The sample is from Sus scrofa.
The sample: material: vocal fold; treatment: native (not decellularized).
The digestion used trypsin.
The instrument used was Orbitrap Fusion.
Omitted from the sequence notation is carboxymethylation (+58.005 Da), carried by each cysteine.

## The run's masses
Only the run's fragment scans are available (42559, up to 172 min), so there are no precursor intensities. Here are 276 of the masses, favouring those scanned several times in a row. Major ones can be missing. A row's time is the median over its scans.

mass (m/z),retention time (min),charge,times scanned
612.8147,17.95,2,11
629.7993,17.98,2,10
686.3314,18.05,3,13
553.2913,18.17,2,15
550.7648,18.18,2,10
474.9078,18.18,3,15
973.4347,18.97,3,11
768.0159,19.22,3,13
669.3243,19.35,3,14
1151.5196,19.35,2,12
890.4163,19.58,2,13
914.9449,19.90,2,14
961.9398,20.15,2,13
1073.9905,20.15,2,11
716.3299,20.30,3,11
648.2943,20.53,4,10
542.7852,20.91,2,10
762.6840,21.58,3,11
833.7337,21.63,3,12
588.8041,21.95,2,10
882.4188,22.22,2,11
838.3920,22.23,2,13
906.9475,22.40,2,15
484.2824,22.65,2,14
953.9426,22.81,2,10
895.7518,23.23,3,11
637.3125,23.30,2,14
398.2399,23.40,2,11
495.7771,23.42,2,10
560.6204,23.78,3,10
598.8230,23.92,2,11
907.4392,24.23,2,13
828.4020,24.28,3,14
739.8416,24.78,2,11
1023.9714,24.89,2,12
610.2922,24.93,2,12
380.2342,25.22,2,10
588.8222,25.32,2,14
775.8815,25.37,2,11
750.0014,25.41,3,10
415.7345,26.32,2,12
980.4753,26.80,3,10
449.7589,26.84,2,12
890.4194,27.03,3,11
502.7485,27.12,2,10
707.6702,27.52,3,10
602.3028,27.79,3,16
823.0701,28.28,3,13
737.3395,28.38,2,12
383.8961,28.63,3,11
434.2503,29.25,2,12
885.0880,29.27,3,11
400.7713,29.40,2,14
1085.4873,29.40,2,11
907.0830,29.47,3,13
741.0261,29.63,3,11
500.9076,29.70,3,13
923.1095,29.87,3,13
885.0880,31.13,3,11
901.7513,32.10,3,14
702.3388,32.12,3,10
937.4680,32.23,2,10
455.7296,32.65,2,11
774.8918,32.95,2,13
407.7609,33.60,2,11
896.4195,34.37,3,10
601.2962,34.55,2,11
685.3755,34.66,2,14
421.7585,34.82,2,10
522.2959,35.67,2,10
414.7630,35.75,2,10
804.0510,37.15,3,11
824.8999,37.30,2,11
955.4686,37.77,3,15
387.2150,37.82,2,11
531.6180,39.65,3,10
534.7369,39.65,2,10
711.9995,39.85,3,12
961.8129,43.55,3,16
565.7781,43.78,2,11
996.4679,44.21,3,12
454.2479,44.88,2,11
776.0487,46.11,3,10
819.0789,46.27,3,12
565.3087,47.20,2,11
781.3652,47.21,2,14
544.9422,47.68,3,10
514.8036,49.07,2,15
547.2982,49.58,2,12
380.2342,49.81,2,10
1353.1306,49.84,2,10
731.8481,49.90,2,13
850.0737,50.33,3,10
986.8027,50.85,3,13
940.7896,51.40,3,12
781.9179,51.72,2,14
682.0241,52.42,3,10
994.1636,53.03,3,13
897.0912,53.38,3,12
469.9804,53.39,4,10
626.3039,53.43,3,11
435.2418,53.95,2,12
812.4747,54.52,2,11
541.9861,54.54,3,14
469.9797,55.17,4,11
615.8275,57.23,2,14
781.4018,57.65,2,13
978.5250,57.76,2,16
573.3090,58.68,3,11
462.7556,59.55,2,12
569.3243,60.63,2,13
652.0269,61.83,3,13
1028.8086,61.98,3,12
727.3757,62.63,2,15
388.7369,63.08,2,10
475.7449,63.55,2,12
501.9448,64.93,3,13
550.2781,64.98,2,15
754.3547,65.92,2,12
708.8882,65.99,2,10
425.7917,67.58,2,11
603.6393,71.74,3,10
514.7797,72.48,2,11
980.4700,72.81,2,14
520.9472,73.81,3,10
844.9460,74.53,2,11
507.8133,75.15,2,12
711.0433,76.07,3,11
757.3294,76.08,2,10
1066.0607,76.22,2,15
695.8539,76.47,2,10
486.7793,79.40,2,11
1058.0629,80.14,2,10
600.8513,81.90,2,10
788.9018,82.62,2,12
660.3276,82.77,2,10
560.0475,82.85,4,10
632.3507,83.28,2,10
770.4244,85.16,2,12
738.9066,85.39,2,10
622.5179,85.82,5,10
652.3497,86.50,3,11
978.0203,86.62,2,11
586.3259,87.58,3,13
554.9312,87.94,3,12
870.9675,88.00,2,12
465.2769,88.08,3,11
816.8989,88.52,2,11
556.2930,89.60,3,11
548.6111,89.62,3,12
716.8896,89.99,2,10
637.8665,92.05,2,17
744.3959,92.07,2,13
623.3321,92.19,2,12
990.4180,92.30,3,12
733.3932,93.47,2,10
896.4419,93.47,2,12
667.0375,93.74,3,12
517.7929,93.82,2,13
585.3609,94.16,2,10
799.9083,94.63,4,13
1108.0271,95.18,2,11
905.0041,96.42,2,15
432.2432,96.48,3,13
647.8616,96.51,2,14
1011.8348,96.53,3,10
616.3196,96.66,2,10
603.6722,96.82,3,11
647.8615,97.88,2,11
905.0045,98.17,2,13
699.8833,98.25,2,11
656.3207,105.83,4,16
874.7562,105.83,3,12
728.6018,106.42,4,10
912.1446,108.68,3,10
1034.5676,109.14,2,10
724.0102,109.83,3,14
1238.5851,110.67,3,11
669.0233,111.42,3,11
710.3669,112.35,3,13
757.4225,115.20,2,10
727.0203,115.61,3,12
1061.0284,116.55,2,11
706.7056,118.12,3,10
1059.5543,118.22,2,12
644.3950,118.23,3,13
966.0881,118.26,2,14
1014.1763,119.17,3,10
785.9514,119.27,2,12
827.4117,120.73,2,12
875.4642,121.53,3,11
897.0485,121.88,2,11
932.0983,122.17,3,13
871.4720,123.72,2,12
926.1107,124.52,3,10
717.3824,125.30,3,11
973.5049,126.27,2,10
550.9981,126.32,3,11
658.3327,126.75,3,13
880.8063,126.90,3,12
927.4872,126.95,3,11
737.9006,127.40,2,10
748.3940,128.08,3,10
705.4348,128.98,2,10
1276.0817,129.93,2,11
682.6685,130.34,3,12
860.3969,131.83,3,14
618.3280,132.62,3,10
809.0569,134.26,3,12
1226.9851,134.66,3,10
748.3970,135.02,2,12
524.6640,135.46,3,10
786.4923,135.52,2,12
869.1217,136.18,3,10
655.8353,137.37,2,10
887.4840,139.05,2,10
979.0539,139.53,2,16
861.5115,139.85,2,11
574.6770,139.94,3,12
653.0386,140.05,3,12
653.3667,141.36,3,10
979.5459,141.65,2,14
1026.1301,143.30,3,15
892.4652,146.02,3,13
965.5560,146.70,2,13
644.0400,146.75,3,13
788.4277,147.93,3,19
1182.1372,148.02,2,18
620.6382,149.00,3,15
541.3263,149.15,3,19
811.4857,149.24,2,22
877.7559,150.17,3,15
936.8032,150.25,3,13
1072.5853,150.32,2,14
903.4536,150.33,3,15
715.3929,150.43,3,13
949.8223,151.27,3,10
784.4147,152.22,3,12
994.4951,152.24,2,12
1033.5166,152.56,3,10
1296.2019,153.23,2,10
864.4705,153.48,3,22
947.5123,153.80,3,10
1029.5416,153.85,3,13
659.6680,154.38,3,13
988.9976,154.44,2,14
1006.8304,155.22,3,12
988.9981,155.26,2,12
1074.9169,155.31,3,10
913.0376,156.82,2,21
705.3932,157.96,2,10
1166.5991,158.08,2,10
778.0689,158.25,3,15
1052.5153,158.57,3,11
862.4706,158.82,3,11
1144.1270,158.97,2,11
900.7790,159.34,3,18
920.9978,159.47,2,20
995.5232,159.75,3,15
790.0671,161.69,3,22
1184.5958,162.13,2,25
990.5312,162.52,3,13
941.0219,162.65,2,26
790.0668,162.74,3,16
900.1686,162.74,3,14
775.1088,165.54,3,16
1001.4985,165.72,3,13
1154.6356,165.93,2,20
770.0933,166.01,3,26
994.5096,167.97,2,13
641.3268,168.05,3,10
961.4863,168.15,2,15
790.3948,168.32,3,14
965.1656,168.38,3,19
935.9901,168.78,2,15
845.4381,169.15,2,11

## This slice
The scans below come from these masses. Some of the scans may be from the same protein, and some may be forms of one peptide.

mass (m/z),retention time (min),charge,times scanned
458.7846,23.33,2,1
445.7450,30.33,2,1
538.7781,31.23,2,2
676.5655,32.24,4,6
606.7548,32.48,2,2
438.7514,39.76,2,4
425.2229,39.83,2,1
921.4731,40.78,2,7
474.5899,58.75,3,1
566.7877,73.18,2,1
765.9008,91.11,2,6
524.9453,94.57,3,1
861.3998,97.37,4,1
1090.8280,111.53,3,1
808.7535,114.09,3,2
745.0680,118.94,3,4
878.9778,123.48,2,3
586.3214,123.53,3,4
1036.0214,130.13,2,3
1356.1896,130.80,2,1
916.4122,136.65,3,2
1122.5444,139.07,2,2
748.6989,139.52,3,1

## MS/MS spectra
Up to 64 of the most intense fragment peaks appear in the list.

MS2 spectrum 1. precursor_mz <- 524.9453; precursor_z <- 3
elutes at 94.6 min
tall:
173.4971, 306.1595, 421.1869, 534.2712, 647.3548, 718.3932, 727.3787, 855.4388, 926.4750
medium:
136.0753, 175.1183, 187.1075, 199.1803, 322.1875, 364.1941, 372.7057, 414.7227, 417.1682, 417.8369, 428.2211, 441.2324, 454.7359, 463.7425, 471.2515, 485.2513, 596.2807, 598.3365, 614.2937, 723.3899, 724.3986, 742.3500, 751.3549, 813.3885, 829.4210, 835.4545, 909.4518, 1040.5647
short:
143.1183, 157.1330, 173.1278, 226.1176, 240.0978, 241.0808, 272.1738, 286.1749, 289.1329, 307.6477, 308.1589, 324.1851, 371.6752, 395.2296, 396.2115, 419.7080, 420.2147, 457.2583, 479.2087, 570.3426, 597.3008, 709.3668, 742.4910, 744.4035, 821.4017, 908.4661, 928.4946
Sequences that fit: {"LAHYLEQALLDMR": 0.99}
Marked peaks:
mz,ion
175.1183,y1
306.1595,y2
421.1869,y3
534.2712,y4
647.3548,y5
324.1851,y5^2+
718.3932,y6
322.1875,b3
485.2513,b4
598.3365,b5
727.3787,b6
364.1941,b6^2+
855.4388,b7
428.2211,b7^2+
926.4750,b8
463.7425,b8^2+
289.1329,y2-NH3
829.4210,y7-NH3
414.7227,y7-H2O^2+
709.3668,b6-H2O
419.7080,b7-NH3^2+
908.4661,b8-H2O
909.4518,b8-NH3
454.7359,b8-H2O^2+
157.1330,a2
457.2583,a4
570.3426,a5
136.0753,immonium Y

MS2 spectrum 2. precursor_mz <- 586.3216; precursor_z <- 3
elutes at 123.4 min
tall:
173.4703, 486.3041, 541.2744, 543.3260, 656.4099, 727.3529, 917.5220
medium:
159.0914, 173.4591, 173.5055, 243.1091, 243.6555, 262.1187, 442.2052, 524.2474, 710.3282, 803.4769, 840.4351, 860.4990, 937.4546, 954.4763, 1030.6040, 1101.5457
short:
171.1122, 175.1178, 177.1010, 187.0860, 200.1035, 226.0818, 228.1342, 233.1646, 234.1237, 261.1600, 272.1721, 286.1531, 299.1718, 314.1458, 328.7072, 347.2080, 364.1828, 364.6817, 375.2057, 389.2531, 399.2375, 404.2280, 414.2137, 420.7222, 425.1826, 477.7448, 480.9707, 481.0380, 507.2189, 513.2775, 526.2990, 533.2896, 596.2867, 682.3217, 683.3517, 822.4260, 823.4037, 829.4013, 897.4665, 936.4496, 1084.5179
Sequences that fit: {"NQAQVWIGGFLGPLTR": 0.99}
Marked peaks:
mz,ion
175.1178,y1
389.2531,y3
486.3041,y4
243.6555,y4^2+
543.3260,y5
656.4099,y6
328.7072,y6^2+
803.4769,y7
860.4990,y8
917.5220,y9
1030.6040,y10
243.1091,b2
314.1458,b3
442.2052,b4
541.2744,b5
727.3529,b6
840.4351,b7
897.4665,b8
954.4763,b9
1101.5457,b10
526.2990,y5-NH3
226.0818,b2-NH3
425.1826,b4-NH3
524.2474,b5-NH3
710.3282,b6-NH3
822.4260,b7-H2O
823.4037,b7-NH3
937.4546,b9-NH3
1084.5179,b10-NH3
286.1531,a3
513.2775,a5
171.1122,internal IG
200.1035,internal QA
228.1342,internal QV
233.1646,internal FL-CO
261.1600,internal FL
262.1187,internal GGF
299.1718,internal AQV
375.2057,internal IGGF
399.2375,internal VWI
414.2137,internal QVW
159.0914,immonium W

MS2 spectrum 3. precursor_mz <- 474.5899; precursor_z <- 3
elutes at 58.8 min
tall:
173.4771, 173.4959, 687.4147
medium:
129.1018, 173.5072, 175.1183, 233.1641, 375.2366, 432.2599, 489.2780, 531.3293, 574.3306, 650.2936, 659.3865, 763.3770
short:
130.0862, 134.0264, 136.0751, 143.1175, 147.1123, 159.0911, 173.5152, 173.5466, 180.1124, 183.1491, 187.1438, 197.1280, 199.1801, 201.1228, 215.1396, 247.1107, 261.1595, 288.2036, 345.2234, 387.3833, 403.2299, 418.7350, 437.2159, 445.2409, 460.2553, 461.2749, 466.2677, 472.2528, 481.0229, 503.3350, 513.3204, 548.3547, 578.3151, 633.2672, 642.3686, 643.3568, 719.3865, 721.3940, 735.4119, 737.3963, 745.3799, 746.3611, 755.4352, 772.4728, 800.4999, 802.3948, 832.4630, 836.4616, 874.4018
Sequences that fit: {"KFVGVQLCNSLR": 0.99}
Marked peaks:
mz,ion
175.1183,y1
288.2036,y2
489.2780,y4
650.2936,y5
763.3770,y6
375.2366,b3
432.2599,b4
531.3293,b5
659.3865,b6
772.4728,b7
472.2528,y4-NH3
633.2672,y5-NH3
874.4018,y7-NH3
437.2159,y7-H2O^2+
513.3204,b5-H2O
503.3350,a5

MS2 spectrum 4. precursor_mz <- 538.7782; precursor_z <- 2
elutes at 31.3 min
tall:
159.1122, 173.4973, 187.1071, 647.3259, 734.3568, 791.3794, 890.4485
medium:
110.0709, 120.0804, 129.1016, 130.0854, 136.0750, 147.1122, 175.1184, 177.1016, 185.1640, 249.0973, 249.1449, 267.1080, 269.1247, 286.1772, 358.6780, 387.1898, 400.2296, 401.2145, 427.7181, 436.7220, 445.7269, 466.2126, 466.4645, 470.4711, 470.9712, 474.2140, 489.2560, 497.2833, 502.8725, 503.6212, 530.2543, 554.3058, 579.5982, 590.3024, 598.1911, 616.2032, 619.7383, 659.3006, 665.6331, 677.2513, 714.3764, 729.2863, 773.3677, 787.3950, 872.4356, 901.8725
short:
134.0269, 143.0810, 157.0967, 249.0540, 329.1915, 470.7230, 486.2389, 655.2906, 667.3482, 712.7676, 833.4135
Sequences that fit: {"SVVGSGTWQR": 0.99}
Marked peaks:
mz,ion
175.1184,y1
489.2560,y3
590.3024,y4
647.3259,y5
734.3568,y6
791.3794,y7
890.4485,y8
445.7269,y8^2+
187.1071,b2
286.1772,b3
358.6780,y6-H2O^2+
773.3677,y7-H2O
387.1898,y7-H2O^2+
872.4356,y8-H2O
436.7220,y8-H2O^2+
159.1122,a2
129.1016,internal VG-CO
157.0967,internal VG

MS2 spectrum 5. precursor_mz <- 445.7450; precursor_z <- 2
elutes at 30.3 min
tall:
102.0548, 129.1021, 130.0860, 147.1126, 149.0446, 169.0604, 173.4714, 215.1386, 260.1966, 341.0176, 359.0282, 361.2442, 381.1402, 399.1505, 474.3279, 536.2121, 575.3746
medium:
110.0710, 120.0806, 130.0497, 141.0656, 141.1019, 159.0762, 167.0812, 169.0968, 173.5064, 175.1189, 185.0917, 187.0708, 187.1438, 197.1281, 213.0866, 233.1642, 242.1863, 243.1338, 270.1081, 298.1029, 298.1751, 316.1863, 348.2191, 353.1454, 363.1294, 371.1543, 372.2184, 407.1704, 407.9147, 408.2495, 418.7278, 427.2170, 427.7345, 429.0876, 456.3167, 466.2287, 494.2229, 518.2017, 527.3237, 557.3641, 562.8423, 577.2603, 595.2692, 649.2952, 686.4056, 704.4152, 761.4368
Sequences that fit: {"EGETLTLK": 0.99}
Marked peaks:
mz,ion
147.1126,y1
260.1966,y2
361.2442,y3
474.3279,y4
575.3746,y5
704.4152,y6
761.4368,y7
187.0708,b2
129.1021,y1-H2O
130.0860,y1-NH3
242.1863,y2-H2O
456.3167,y4-H2O
557.3641,y5-H2O
686.4056,y6-H2O
372.2184,y7-H2O^2+
169.0604,b2-H2O
298.1029,b3-H2O
399.1505,b4-H2O
102.0548,a1
159.0762,a2
187.1438,internal TL-CO
197.1281,internal TL-H2O
215.1386,internal TL
298.1751,internal TLT-H2O
316.1863,internal TLT

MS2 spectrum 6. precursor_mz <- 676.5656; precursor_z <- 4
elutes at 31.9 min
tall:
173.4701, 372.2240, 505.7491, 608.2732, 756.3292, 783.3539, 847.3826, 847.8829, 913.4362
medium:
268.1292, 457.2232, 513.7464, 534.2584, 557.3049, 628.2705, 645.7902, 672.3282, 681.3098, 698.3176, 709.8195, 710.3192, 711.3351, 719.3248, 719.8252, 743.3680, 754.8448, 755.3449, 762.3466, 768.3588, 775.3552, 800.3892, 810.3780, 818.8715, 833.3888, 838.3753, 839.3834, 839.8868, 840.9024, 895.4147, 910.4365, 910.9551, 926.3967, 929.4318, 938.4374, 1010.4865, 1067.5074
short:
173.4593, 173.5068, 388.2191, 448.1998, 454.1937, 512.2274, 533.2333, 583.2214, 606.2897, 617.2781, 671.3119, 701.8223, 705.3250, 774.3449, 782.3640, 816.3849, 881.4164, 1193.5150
Sequences that fit: no confident match

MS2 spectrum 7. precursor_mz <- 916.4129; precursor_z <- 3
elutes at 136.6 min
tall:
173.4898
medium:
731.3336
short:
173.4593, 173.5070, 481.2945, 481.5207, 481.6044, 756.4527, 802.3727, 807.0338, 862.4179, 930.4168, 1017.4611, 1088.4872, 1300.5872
Sequences that fit: {"FGQDFSTFLEAGVEMASQAPSQEDR": 0.90}
Marked peaks:
mz,ion
731.3336,y6
802.3727,y7
1017.4611,y9
1300.5872,b12

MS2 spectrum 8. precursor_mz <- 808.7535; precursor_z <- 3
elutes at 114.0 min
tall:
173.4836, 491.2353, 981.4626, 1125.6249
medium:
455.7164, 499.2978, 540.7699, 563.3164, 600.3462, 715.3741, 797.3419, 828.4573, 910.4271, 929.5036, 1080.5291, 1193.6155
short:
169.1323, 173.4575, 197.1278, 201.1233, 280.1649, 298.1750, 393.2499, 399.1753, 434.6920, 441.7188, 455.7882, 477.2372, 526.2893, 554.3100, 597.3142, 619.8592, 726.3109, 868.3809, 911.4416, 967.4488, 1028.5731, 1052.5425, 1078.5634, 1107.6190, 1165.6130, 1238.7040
Sequences that fit: no confident match

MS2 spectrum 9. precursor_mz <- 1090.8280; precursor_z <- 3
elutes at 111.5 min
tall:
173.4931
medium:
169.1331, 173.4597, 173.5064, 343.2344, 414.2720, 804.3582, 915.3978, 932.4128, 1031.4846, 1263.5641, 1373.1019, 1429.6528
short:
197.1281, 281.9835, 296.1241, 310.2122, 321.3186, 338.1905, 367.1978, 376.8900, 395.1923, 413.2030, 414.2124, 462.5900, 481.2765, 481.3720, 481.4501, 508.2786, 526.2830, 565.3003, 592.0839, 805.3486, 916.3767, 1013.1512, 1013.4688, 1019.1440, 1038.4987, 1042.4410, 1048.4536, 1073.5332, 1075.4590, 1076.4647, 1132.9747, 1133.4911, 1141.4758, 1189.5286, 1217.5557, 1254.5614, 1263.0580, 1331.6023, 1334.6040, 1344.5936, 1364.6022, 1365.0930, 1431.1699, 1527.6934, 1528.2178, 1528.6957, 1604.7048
Sequences that fit: {"ESPVLGYFIDRCEVGTDNWVQCNDAPVK": 0.99}
Marked peaks:
mz,ion
343.2344,y3
414.2720,y4
804.3582,y7
932.4128,y8
1031.4846,y9
1217.5557,y10
1331.6023,y11
1604.7048,y14
1075.4590,y18^2+
1132.9747,y19^2+
1189.5286,y20^2+
1263.0580,y21^2+
1344.5936,y22^2+
1373.1019,y23^2+
1429.6528,y24^2+
1527.6934,y26^2+
413.2030,b4
526.2830,b5
915.3978,y8-NH3
1013.4688,y9-H2O
1254.5614,y21-NH3^2+
1364.6022,y23-NH3^2+
296.1241,b3-H2O
395.1923,b4-H2O
508.2786,b5-H2O
565.3003,b6-H2O
310.2122,internal PVL
414.2124,internal WVQ
1263.5641,y21^2+ M+1
1365.0930,y23-NH3^2+ M+1

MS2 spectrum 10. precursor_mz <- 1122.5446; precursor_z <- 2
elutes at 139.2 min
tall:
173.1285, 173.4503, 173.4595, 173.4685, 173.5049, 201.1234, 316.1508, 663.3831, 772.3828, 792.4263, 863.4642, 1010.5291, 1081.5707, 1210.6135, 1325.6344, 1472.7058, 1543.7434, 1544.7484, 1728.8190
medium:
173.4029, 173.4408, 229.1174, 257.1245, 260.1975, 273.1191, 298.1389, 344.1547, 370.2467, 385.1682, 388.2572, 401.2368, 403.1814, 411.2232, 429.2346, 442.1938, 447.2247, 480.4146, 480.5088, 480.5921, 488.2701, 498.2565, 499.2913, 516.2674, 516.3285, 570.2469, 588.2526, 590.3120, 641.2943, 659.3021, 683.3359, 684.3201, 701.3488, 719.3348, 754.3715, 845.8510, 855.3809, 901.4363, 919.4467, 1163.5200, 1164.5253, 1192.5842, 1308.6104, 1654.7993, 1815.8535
Sequences that fit: {"SLDLSGQAFDEAFAEFQQLK": 0.99}
Marked peaks:
mz,ion
260.1975,y2
388.2572,y3
663.3831,y5
792.4263,y6
863.4642,y7
1010.5291,y8
1081.5707,y9
1210.6135,y10
1325.6344,y11
1472.7058,y12
1543.7434,y13
1728.8190,y15
1815.8535,y16
201.1234,b2
316.1508,b3
429.2346,b4
516.2674,b5
701.3488,b7
772.3828,b8
919.4467,b9
1163.5200,b11
370.2467,y3-H2O
499.2913,y4-NH3
1308.6104,y11-NH3
298.1389,b3-H2O
411.2232,b4-H2O
498.2565,b5-H2O
683.3359,b7-H2O
684.3201,b7-NH3
754.3715,b8-H2O
901.4363,b9-H2O
173.1285,a2
401.2368,a4
488.2701,a5
229.1174,internal LD
257.1245,internal QQ
273.1191,internal SGQ
344.1547,internal SGQA
1164.5253,b11 M+1
1544.7484,y13 M+1

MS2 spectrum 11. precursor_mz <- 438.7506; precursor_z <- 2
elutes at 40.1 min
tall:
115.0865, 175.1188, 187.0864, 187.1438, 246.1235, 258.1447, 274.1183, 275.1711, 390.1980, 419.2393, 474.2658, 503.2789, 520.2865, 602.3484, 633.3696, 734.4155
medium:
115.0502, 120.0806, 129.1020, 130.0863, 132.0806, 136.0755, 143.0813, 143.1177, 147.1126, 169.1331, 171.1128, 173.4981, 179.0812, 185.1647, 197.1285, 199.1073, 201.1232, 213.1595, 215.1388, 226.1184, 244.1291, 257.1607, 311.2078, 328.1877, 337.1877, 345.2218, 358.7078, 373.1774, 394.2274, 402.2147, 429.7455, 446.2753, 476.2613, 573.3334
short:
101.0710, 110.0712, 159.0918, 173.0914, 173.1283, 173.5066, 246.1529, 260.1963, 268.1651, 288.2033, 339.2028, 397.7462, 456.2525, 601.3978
Sequences that fit: {"AATITPFR": 0.99}
Marked peaks:
mz,ion
175.1188,y1
419.2393,y3
520.2865,y4
633.3696,y5
734.4155,y6
143.0813,b2
244.1291,b3
402.2147,y3-NH3
358.7078,y6-H2O^2+
394.2274,y7-H2O^2+
226.1184,b3-H2O
339.2028,b4-H2O
115.0865,a2
429.7455,precursor-H2O^2+
120.0806,immonium F

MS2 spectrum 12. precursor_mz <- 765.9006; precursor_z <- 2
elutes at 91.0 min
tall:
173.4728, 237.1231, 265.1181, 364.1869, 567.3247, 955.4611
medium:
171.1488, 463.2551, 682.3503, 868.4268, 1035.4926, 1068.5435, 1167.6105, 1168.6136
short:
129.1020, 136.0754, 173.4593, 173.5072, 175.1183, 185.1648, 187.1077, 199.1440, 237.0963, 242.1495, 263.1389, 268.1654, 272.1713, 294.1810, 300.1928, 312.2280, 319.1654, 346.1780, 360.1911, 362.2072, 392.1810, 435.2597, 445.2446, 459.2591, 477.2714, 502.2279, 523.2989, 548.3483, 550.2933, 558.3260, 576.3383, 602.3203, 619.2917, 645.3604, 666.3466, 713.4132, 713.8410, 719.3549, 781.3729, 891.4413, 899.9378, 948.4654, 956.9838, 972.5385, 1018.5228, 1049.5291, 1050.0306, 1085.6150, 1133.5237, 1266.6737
Sequences that fit: {"TYVVLSWDPPTPR": 0.99}
Marked peaks:
mz,ion
175.1183,y1
272.1713,y2
567.3247,y5
682.3503,y6
868.4268,y7
955.4611,y8
1068.5435,y9
1167.6105,y10
1266.6737,y11
265.1181,b2
364.1869,b3
463.2551,b4
576.3383,b5
550.2933,y5-NH3
346.1780,b3-H2O
445.2446,b4-H2O
558.3260,b5-H2O
645.3604,b6-H2O
237.1231,a2
435.2597,a4
171.1488,internal VV-CO
199.1440,internal VV
263.1389,internal YV
300.1928,internal VLS
312.2280,internal VVL
362.2072,internal YVV
502.2279,internal LSWD
136.0754,immonium Y
1168.6136,y10 M+1

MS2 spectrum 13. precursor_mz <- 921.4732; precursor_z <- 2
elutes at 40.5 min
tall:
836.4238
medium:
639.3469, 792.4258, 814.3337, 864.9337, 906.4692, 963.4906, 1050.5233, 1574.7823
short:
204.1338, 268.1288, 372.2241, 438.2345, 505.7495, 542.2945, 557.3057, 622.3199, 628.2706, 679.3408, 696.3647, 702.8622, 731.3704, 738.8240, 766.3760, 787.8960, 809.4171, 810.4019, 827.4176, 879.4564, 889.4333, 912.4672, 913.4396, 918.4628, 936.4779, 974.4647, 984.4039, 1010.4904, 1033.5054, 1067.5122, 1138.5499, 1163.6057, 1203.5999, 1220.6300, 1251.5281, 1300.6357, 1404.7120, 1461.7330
Sequences that fit: not identified

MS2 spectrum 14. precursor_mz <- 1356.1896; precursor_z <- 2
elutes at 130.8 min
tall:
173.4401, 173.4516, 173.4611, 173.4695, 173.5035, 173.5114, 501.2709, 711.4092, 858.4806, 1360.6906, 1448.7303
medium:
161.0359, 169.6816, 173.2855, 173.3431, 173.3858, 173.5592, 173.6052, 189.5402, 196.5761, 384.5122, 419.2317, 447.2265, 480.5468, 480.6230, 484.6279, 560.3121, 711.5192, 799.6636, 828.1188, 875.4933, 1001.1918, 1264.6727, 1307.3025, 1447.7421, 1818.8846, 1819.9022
Sequences that fit: {"LEGFLLGYGSNLSPNQYFPLPAEGK": 0.90}
Marked peaks:
mz,ion
501.2709,y5
711.4092,y7
858.4806,y8
1360.6906,y12
1447.7421,y13
1818.8846,y17
447.2265,b4
560.3121,b5
1264.6727,b12
1448.7303,b14
419.2317,a4
1819.9022,y17 M+1

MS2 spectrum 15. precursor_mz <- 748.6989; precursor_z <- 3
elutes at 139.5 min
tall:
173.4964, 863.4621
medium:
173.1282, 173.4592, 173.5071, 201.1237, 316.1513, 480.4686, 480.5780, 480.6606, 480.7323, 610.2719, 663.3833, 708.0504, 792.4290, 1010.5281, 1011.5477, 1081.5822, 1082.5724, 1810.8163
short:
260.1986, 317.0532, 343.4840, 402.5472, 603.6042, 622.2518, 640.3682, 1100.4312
Same neutral mass as scan 10, in a different charge state and at about the same time. Shared peaks include scan 10's b2, b3, y2, y5, y6, y7, y8 and y9.
Sequences that fit: {"SLDLSGQAFDEAFAEFQQLK": 0.90}
Marked peaks:
mz,ion
260.1986,y2
663.3833,y5
792.4290,y6
863.4621,y7
1010.5281,y8
1081.5822,y9
201.1237,b2
316.1513,b3
173.1282,a2

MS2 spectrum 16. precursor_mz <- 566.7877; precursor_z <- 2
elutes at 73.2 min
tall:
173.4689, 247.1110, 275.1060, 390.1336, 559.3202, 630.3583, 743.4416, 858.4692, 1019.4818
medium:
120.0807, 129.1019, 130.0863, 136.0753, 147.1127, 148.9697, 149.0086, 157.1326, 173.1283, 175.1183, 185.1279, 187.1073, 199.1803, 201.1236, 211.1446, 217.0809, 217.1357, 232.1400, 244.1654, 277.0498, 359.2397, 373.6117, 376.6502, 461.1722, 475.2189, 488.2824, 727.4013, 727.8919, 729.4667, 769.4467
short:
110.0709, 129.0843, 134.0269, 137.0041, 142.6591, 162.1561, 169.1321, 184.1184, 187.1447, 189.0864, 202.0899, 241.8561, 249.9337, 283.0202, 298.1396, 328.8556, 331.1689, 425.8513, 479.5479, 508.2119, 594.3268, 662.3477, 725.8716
Sequences that fit: {"ICDIAAELAR": 0.99}
Marked peaks:
mz,ion
175.1183,y1
359.2397,y3
488.2824,y4
559.3202,y5
630.3583,y6
743.4416,y7
858.4692,y8
1019.4818,y9
275.1060,b2
390.1336,b3
247.1110,a2
157.1326,internal IA-CO
185.1279,internal IA
277.0498,internal CD
461.1722,internal CDIA

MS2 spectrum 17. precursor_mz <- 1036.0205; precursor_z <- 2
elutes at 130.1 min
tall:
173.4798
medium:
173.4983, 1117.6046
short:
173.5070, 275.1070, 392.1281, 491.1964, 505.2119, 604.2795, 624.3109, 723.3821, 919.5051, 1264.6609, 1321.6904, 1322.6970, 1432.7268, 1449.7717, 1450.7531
Sequences that fit: {"LCFTVQGFPTPVVQWYK": 0.99}
Marked peaks:
mz,ion
624.3109,y4
723.3821,y5
919.5051,y7
1117.6046,y9
1264.6609,y10
1321.6904,y11
1449.7717,y12
275.1070,b2
1432.7268,y12-NH3
505.2119,b4-H2O
604.2795,b5-H2O
1322.6970,y11 M+1

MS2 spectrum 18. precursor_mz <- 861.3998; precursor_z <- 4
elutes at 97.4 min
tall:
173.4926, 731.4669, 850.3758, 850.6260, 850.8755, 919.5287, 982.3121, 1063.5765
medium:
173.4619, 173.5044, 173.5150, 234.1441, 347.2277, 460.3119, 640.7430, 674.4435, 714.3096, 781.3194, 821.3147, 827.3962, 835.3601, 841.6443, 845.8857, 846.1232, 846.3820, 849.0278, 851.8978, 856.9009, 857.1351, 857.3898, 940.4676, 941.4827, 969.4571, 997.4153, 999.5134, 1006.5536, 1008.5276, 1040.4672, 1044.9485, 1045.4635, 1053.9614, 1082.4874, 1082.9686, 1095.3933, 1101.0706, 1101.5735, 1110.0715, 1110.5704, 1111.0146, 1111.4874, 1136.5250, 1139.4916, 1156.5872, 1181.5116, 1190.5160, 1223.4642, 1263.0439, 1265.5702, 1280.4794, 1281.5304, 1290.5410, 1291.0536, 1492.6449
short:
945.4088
Sequences that fit: none found

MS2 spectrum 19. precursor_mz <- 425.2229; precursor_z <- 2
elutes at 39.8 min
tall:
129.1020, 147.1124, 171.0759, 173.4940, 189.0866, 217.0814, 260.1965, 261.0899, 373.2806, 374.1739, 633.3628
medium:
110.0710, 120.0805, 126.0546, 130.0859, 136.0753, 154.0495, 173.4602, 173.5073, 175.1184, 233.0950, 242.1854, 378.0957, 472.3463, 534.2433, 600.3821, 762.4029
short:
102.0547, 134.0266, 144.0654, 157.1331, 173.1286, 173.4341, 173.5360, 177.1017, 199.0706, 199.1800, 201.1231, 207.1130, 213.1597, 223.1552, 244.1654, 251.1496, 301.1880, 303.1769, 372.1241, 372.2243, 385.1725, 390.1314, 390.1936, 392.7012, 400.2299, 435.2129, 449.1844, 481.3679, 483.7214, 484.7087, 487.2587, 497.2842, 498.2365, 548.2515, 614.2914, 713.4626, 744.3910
Sequences that fit: {"SECVLLK": 0.99}
Marked peaks:
mz,ion
147.1124,y1
260.1965,y2
373.2806,y3
472.3463,y4
633.3628,y5
762.4029,y6
217.0814,b2
378.0957,b3
129.1020,y1-H2O
130.0859,y1-NH3
242.1854,y2-H2O
744.3910,y6-H2O
199.0706,b2-H2O
189.0866,a2
213.1597,internal VL
233.0950,internal CV-CO
261.0899,internal CV
372.1241,internal ECV-H2O
374.1739,internal CVL
390.1314,internal ECV
487.2587,internal CVLL
102.0547,immonium E

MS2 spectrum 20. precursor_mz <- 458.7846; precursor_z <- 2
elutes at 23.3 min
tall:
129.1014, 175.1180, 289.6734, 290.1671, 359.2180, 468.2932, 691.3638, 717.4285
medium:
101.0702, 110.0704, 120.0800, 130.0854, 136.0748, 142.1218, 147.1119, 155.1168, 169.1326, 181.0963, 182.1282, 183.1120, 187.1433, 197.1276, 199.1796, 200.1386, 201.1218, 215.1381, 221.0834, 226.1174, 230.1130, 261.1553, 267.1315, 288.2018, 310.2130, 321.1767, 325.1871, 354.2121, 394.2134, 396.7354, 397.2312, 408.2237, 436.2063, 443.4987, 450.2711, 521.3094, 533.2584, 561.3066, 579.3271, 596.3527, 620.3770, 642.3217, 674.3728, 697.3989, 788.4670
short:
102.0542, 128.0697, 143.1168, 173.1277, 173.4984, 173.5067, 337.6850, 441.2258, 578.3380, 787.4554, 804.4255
Sequences that fit: {"KAPVLFNK": 0.99}
Marked peaks:
mz,ion
147.1119,y1
261.1553,y2
408.2237,y3
521.3094,y4
620.3770,y5
717.4285,y6
359.2180,y6^2+
788.4670,y7
200.1386,b2
129.1014,y1-H2O
130.0854,y1-NH3
182.1282,b2-H2O
183.1120,b2-NH3
450.2711,precursor-NH3^2+
310.2130,internal PVL
120.0800,immonium F

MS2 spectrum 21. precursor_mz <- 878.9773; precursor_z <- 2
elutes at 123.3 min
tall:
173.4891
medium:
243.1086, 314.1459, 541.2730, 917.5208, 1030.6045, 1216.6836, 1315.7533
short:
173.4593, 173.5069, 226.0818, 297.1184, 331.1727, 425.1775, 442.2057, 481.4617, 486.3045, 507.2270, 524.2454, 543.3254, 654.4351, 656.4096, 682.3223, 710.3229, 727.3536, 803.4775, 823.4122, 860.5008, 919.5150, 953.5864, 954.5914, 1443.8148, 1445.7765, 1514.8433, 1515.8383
The same neutral mass as scan 2, in a different charge state and at about the same time. The peaks in common include that scan's b6, y4, y5, y6, y7, y8, y9 and y10.
Sequences that fit: {"NQAQVWIGGFLGPLTR": 0.99}
Marked peaks:
mz,ion
486.3045,y4
543.3254,y5
656.4096,y6
803.4775,y7
860.5008,y8
917.5208,y9
1030.6045,y10
1216.6836,y11
1315.7533,y12
1443.8148,y13
1514.8433,y14
243.1086,b2
314.1459,b3
442.2057,b4
541.2730,b5
727.3536,b6
226.0818,b2-NH3
297.1184,b3-NH3
425.1775,b4-NH3
524.2454,b5-NH3
710.3229,b6-NH3
823.4122,b7-NH3
1515.8383,y14 M+1

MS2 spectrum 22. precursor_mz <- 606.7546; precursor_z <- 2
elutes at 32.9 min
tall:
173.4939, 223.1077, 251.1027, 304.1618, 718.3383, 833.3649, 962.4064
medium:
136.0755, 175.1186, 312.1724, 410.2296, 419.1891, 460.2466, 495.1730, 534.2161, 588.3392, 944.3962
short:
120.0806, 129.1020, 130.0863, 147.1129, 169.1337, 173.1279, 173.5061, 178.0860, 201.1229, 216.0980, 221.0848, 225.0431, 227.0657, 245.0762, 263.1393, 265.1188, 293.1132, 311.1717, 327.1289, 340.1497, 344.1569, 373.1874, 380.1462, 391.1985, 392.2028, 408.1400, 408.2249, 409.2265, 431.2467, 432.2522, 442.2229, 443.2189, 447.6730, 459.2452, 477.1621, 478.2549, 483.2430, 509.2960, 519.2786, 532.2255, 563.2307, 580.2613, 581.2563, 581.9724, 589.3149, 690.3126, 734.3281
Sequences that fit: {"SYEDIADDER": 0.99}
Marked peaks:
mz,ion
175.1186,y1
304.1618,y2
419.1891,y3
534.2161,y4
718.3383,y6
833.3649,y7
962.4064,y8
251.1027,b2
380.1462,b3
495.1730,b4
944.3962,y8-H2O
477.1621,b4-H2O
223.1077,a2
227.0657,internal ED-H2O
245.0762,internal ED
265.1188,internal YE-CO
293.1132,internal YE
408.1400,internal YED
136.0755,immonium Y

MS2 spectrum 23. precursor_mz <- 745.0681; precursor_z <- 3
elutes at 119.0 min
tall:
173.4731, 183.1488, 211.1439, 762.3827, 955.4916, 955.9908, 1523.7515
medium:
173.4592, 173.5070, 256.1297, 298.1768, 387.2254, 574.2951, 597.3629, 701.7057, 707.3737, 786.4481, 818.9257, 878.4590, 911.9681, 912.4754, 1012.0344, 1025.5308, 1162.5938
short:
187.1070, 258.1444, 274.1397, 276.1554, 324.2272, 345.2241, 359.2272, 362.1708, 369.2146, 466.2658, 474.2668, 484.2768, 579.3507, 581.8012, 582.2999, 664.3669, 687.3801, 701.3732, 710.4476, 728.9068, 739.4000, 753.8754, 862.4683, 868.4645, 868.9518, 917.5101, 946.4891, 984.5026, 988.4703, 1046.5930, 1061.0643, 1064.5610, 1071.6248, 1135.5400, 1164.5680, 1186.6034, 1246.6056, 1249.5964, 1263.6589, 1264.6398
Sequences that fit: {"LPLSSVIPYTHFDVQFLEK": 0.99}
Marked peaks:
mz,ion
276.1554,y2
664.3669,y5
878.4590,y7
1025.5308,y8
1162.5938,y9
581.8012,y9^2+
1263.6589,y10
1523.7515,y12
762.3827,y12^2+
818.9257,y13^2+
868.4645,y14^2+
911.9681,y15^2+
955.4916,y16^2+
1012.0344,y17^2+
707.3737,y18^3+
211.1439,b2
324.2272,b3
597.3629,b6
710.4476,b7
1071.6248,b10
258.1444,y2-H2O
1246.6056,y10-NH3
753.8754,y12-NH3^2+
946.4891,y16-H2O^2+
579.3507,b6-H2O
183.1488,a2
739.4000,precursor-NH3^3+
187.1070,internal SV
256.1297,internal SSV-H2O
274.1397,internal SSV
298.1768,internal PLS
362.1708,internal PYT
387.2254,internal LSSV
484.2768,internal PLSSV
582.2999,y9^2+ M+1
912.4754,y15^2+ M+1
955.9908,y16^2+ M+1

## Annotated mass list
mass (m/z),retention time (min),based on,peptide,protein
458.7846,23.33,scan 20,KAPVLFNK,NNT
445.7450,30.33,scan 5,EGETLTLK,MYOM2
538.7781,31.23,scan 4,SVVGSGTWQR,MYOM2
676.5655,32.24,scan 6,unassigned,-
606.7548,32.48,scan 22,SYEDIADDER,MYOM2
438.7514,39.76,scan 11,AATITPFR,NNT
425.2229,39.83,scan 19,SECVLLK,Complement factor I (A0A4X1UZG4)
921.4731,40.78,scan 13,unassigned,-
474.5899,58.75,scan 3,KFVGVQLCNSLR,ABI3BP
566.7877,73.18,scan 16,ICDIAAELAR,IPO5
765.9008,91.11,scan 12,TYVVLSWDPPTPR,MYOM2
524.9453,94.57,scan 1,LAHYLEQALLDMR,Carnitine O-acetyltransferase (A0A8D1T810)
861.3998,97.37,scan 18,unassigned,-
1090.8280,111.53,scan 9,ESPVLGYFIDRCEVGTDNWVQCNDAPVK,MYOM2
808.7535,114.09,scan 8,unassigned,-
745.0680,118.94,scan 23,LPLSSVIPYTHFDVQFLEK,MYOM2
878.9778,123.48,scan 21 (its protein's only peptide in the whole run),NQAQVWIGGFLGPLTR,C-type lectin domain-containing protein (I3LEF9) (rests on one peptide)
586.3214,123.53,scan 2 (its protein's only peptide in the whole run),NQAQVWIGGFLGPLTR,C-type lectin domain-containing protein (I3LEF9) (rests on one peptide)
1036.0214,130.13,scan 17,LCFTVQGFPTPVVQWYK,MYOM2
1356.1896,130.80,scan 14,LEGFLLGYGSNLSPNQYFPLPAEGK,ABI3BP
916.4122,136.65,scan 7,FGQDFSTFLEAGVEMASQAPSQEDR,TLN1
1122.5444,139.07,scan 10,SLDLSGQAFDEAFAEFQQLK,MYOM2
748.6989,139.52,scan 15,SLDLSGQAFDEAFAEFQQLK,MYOM2

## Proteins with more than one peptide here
- Scans 3 and 14: 2 peptides of ABI family member 3 binding protein (ABI3BP, A0A8D1C1Z1). These scans cover residues 56-80 and 1568-1579 of its 1668 residues.
- Scans 4, 5, 9, 10, 12, 15, 17, 22 and 23: 8 peptides of Myomesin 2 (MYOM2, A0A8D1E6J6). These scans cover residues 195-211, 287-305, 313-320, 433-460, 547-559, 571-580, 968-977 and 1337-1356 of its 1484 residues.
- Scans 11 and 20: 2 peptides of NAD(P) transhydrogenase, mitochondrial (NNT, A0A8D0XT88). These scans cover residues 351-358 and 490-497 of its 1113 residues.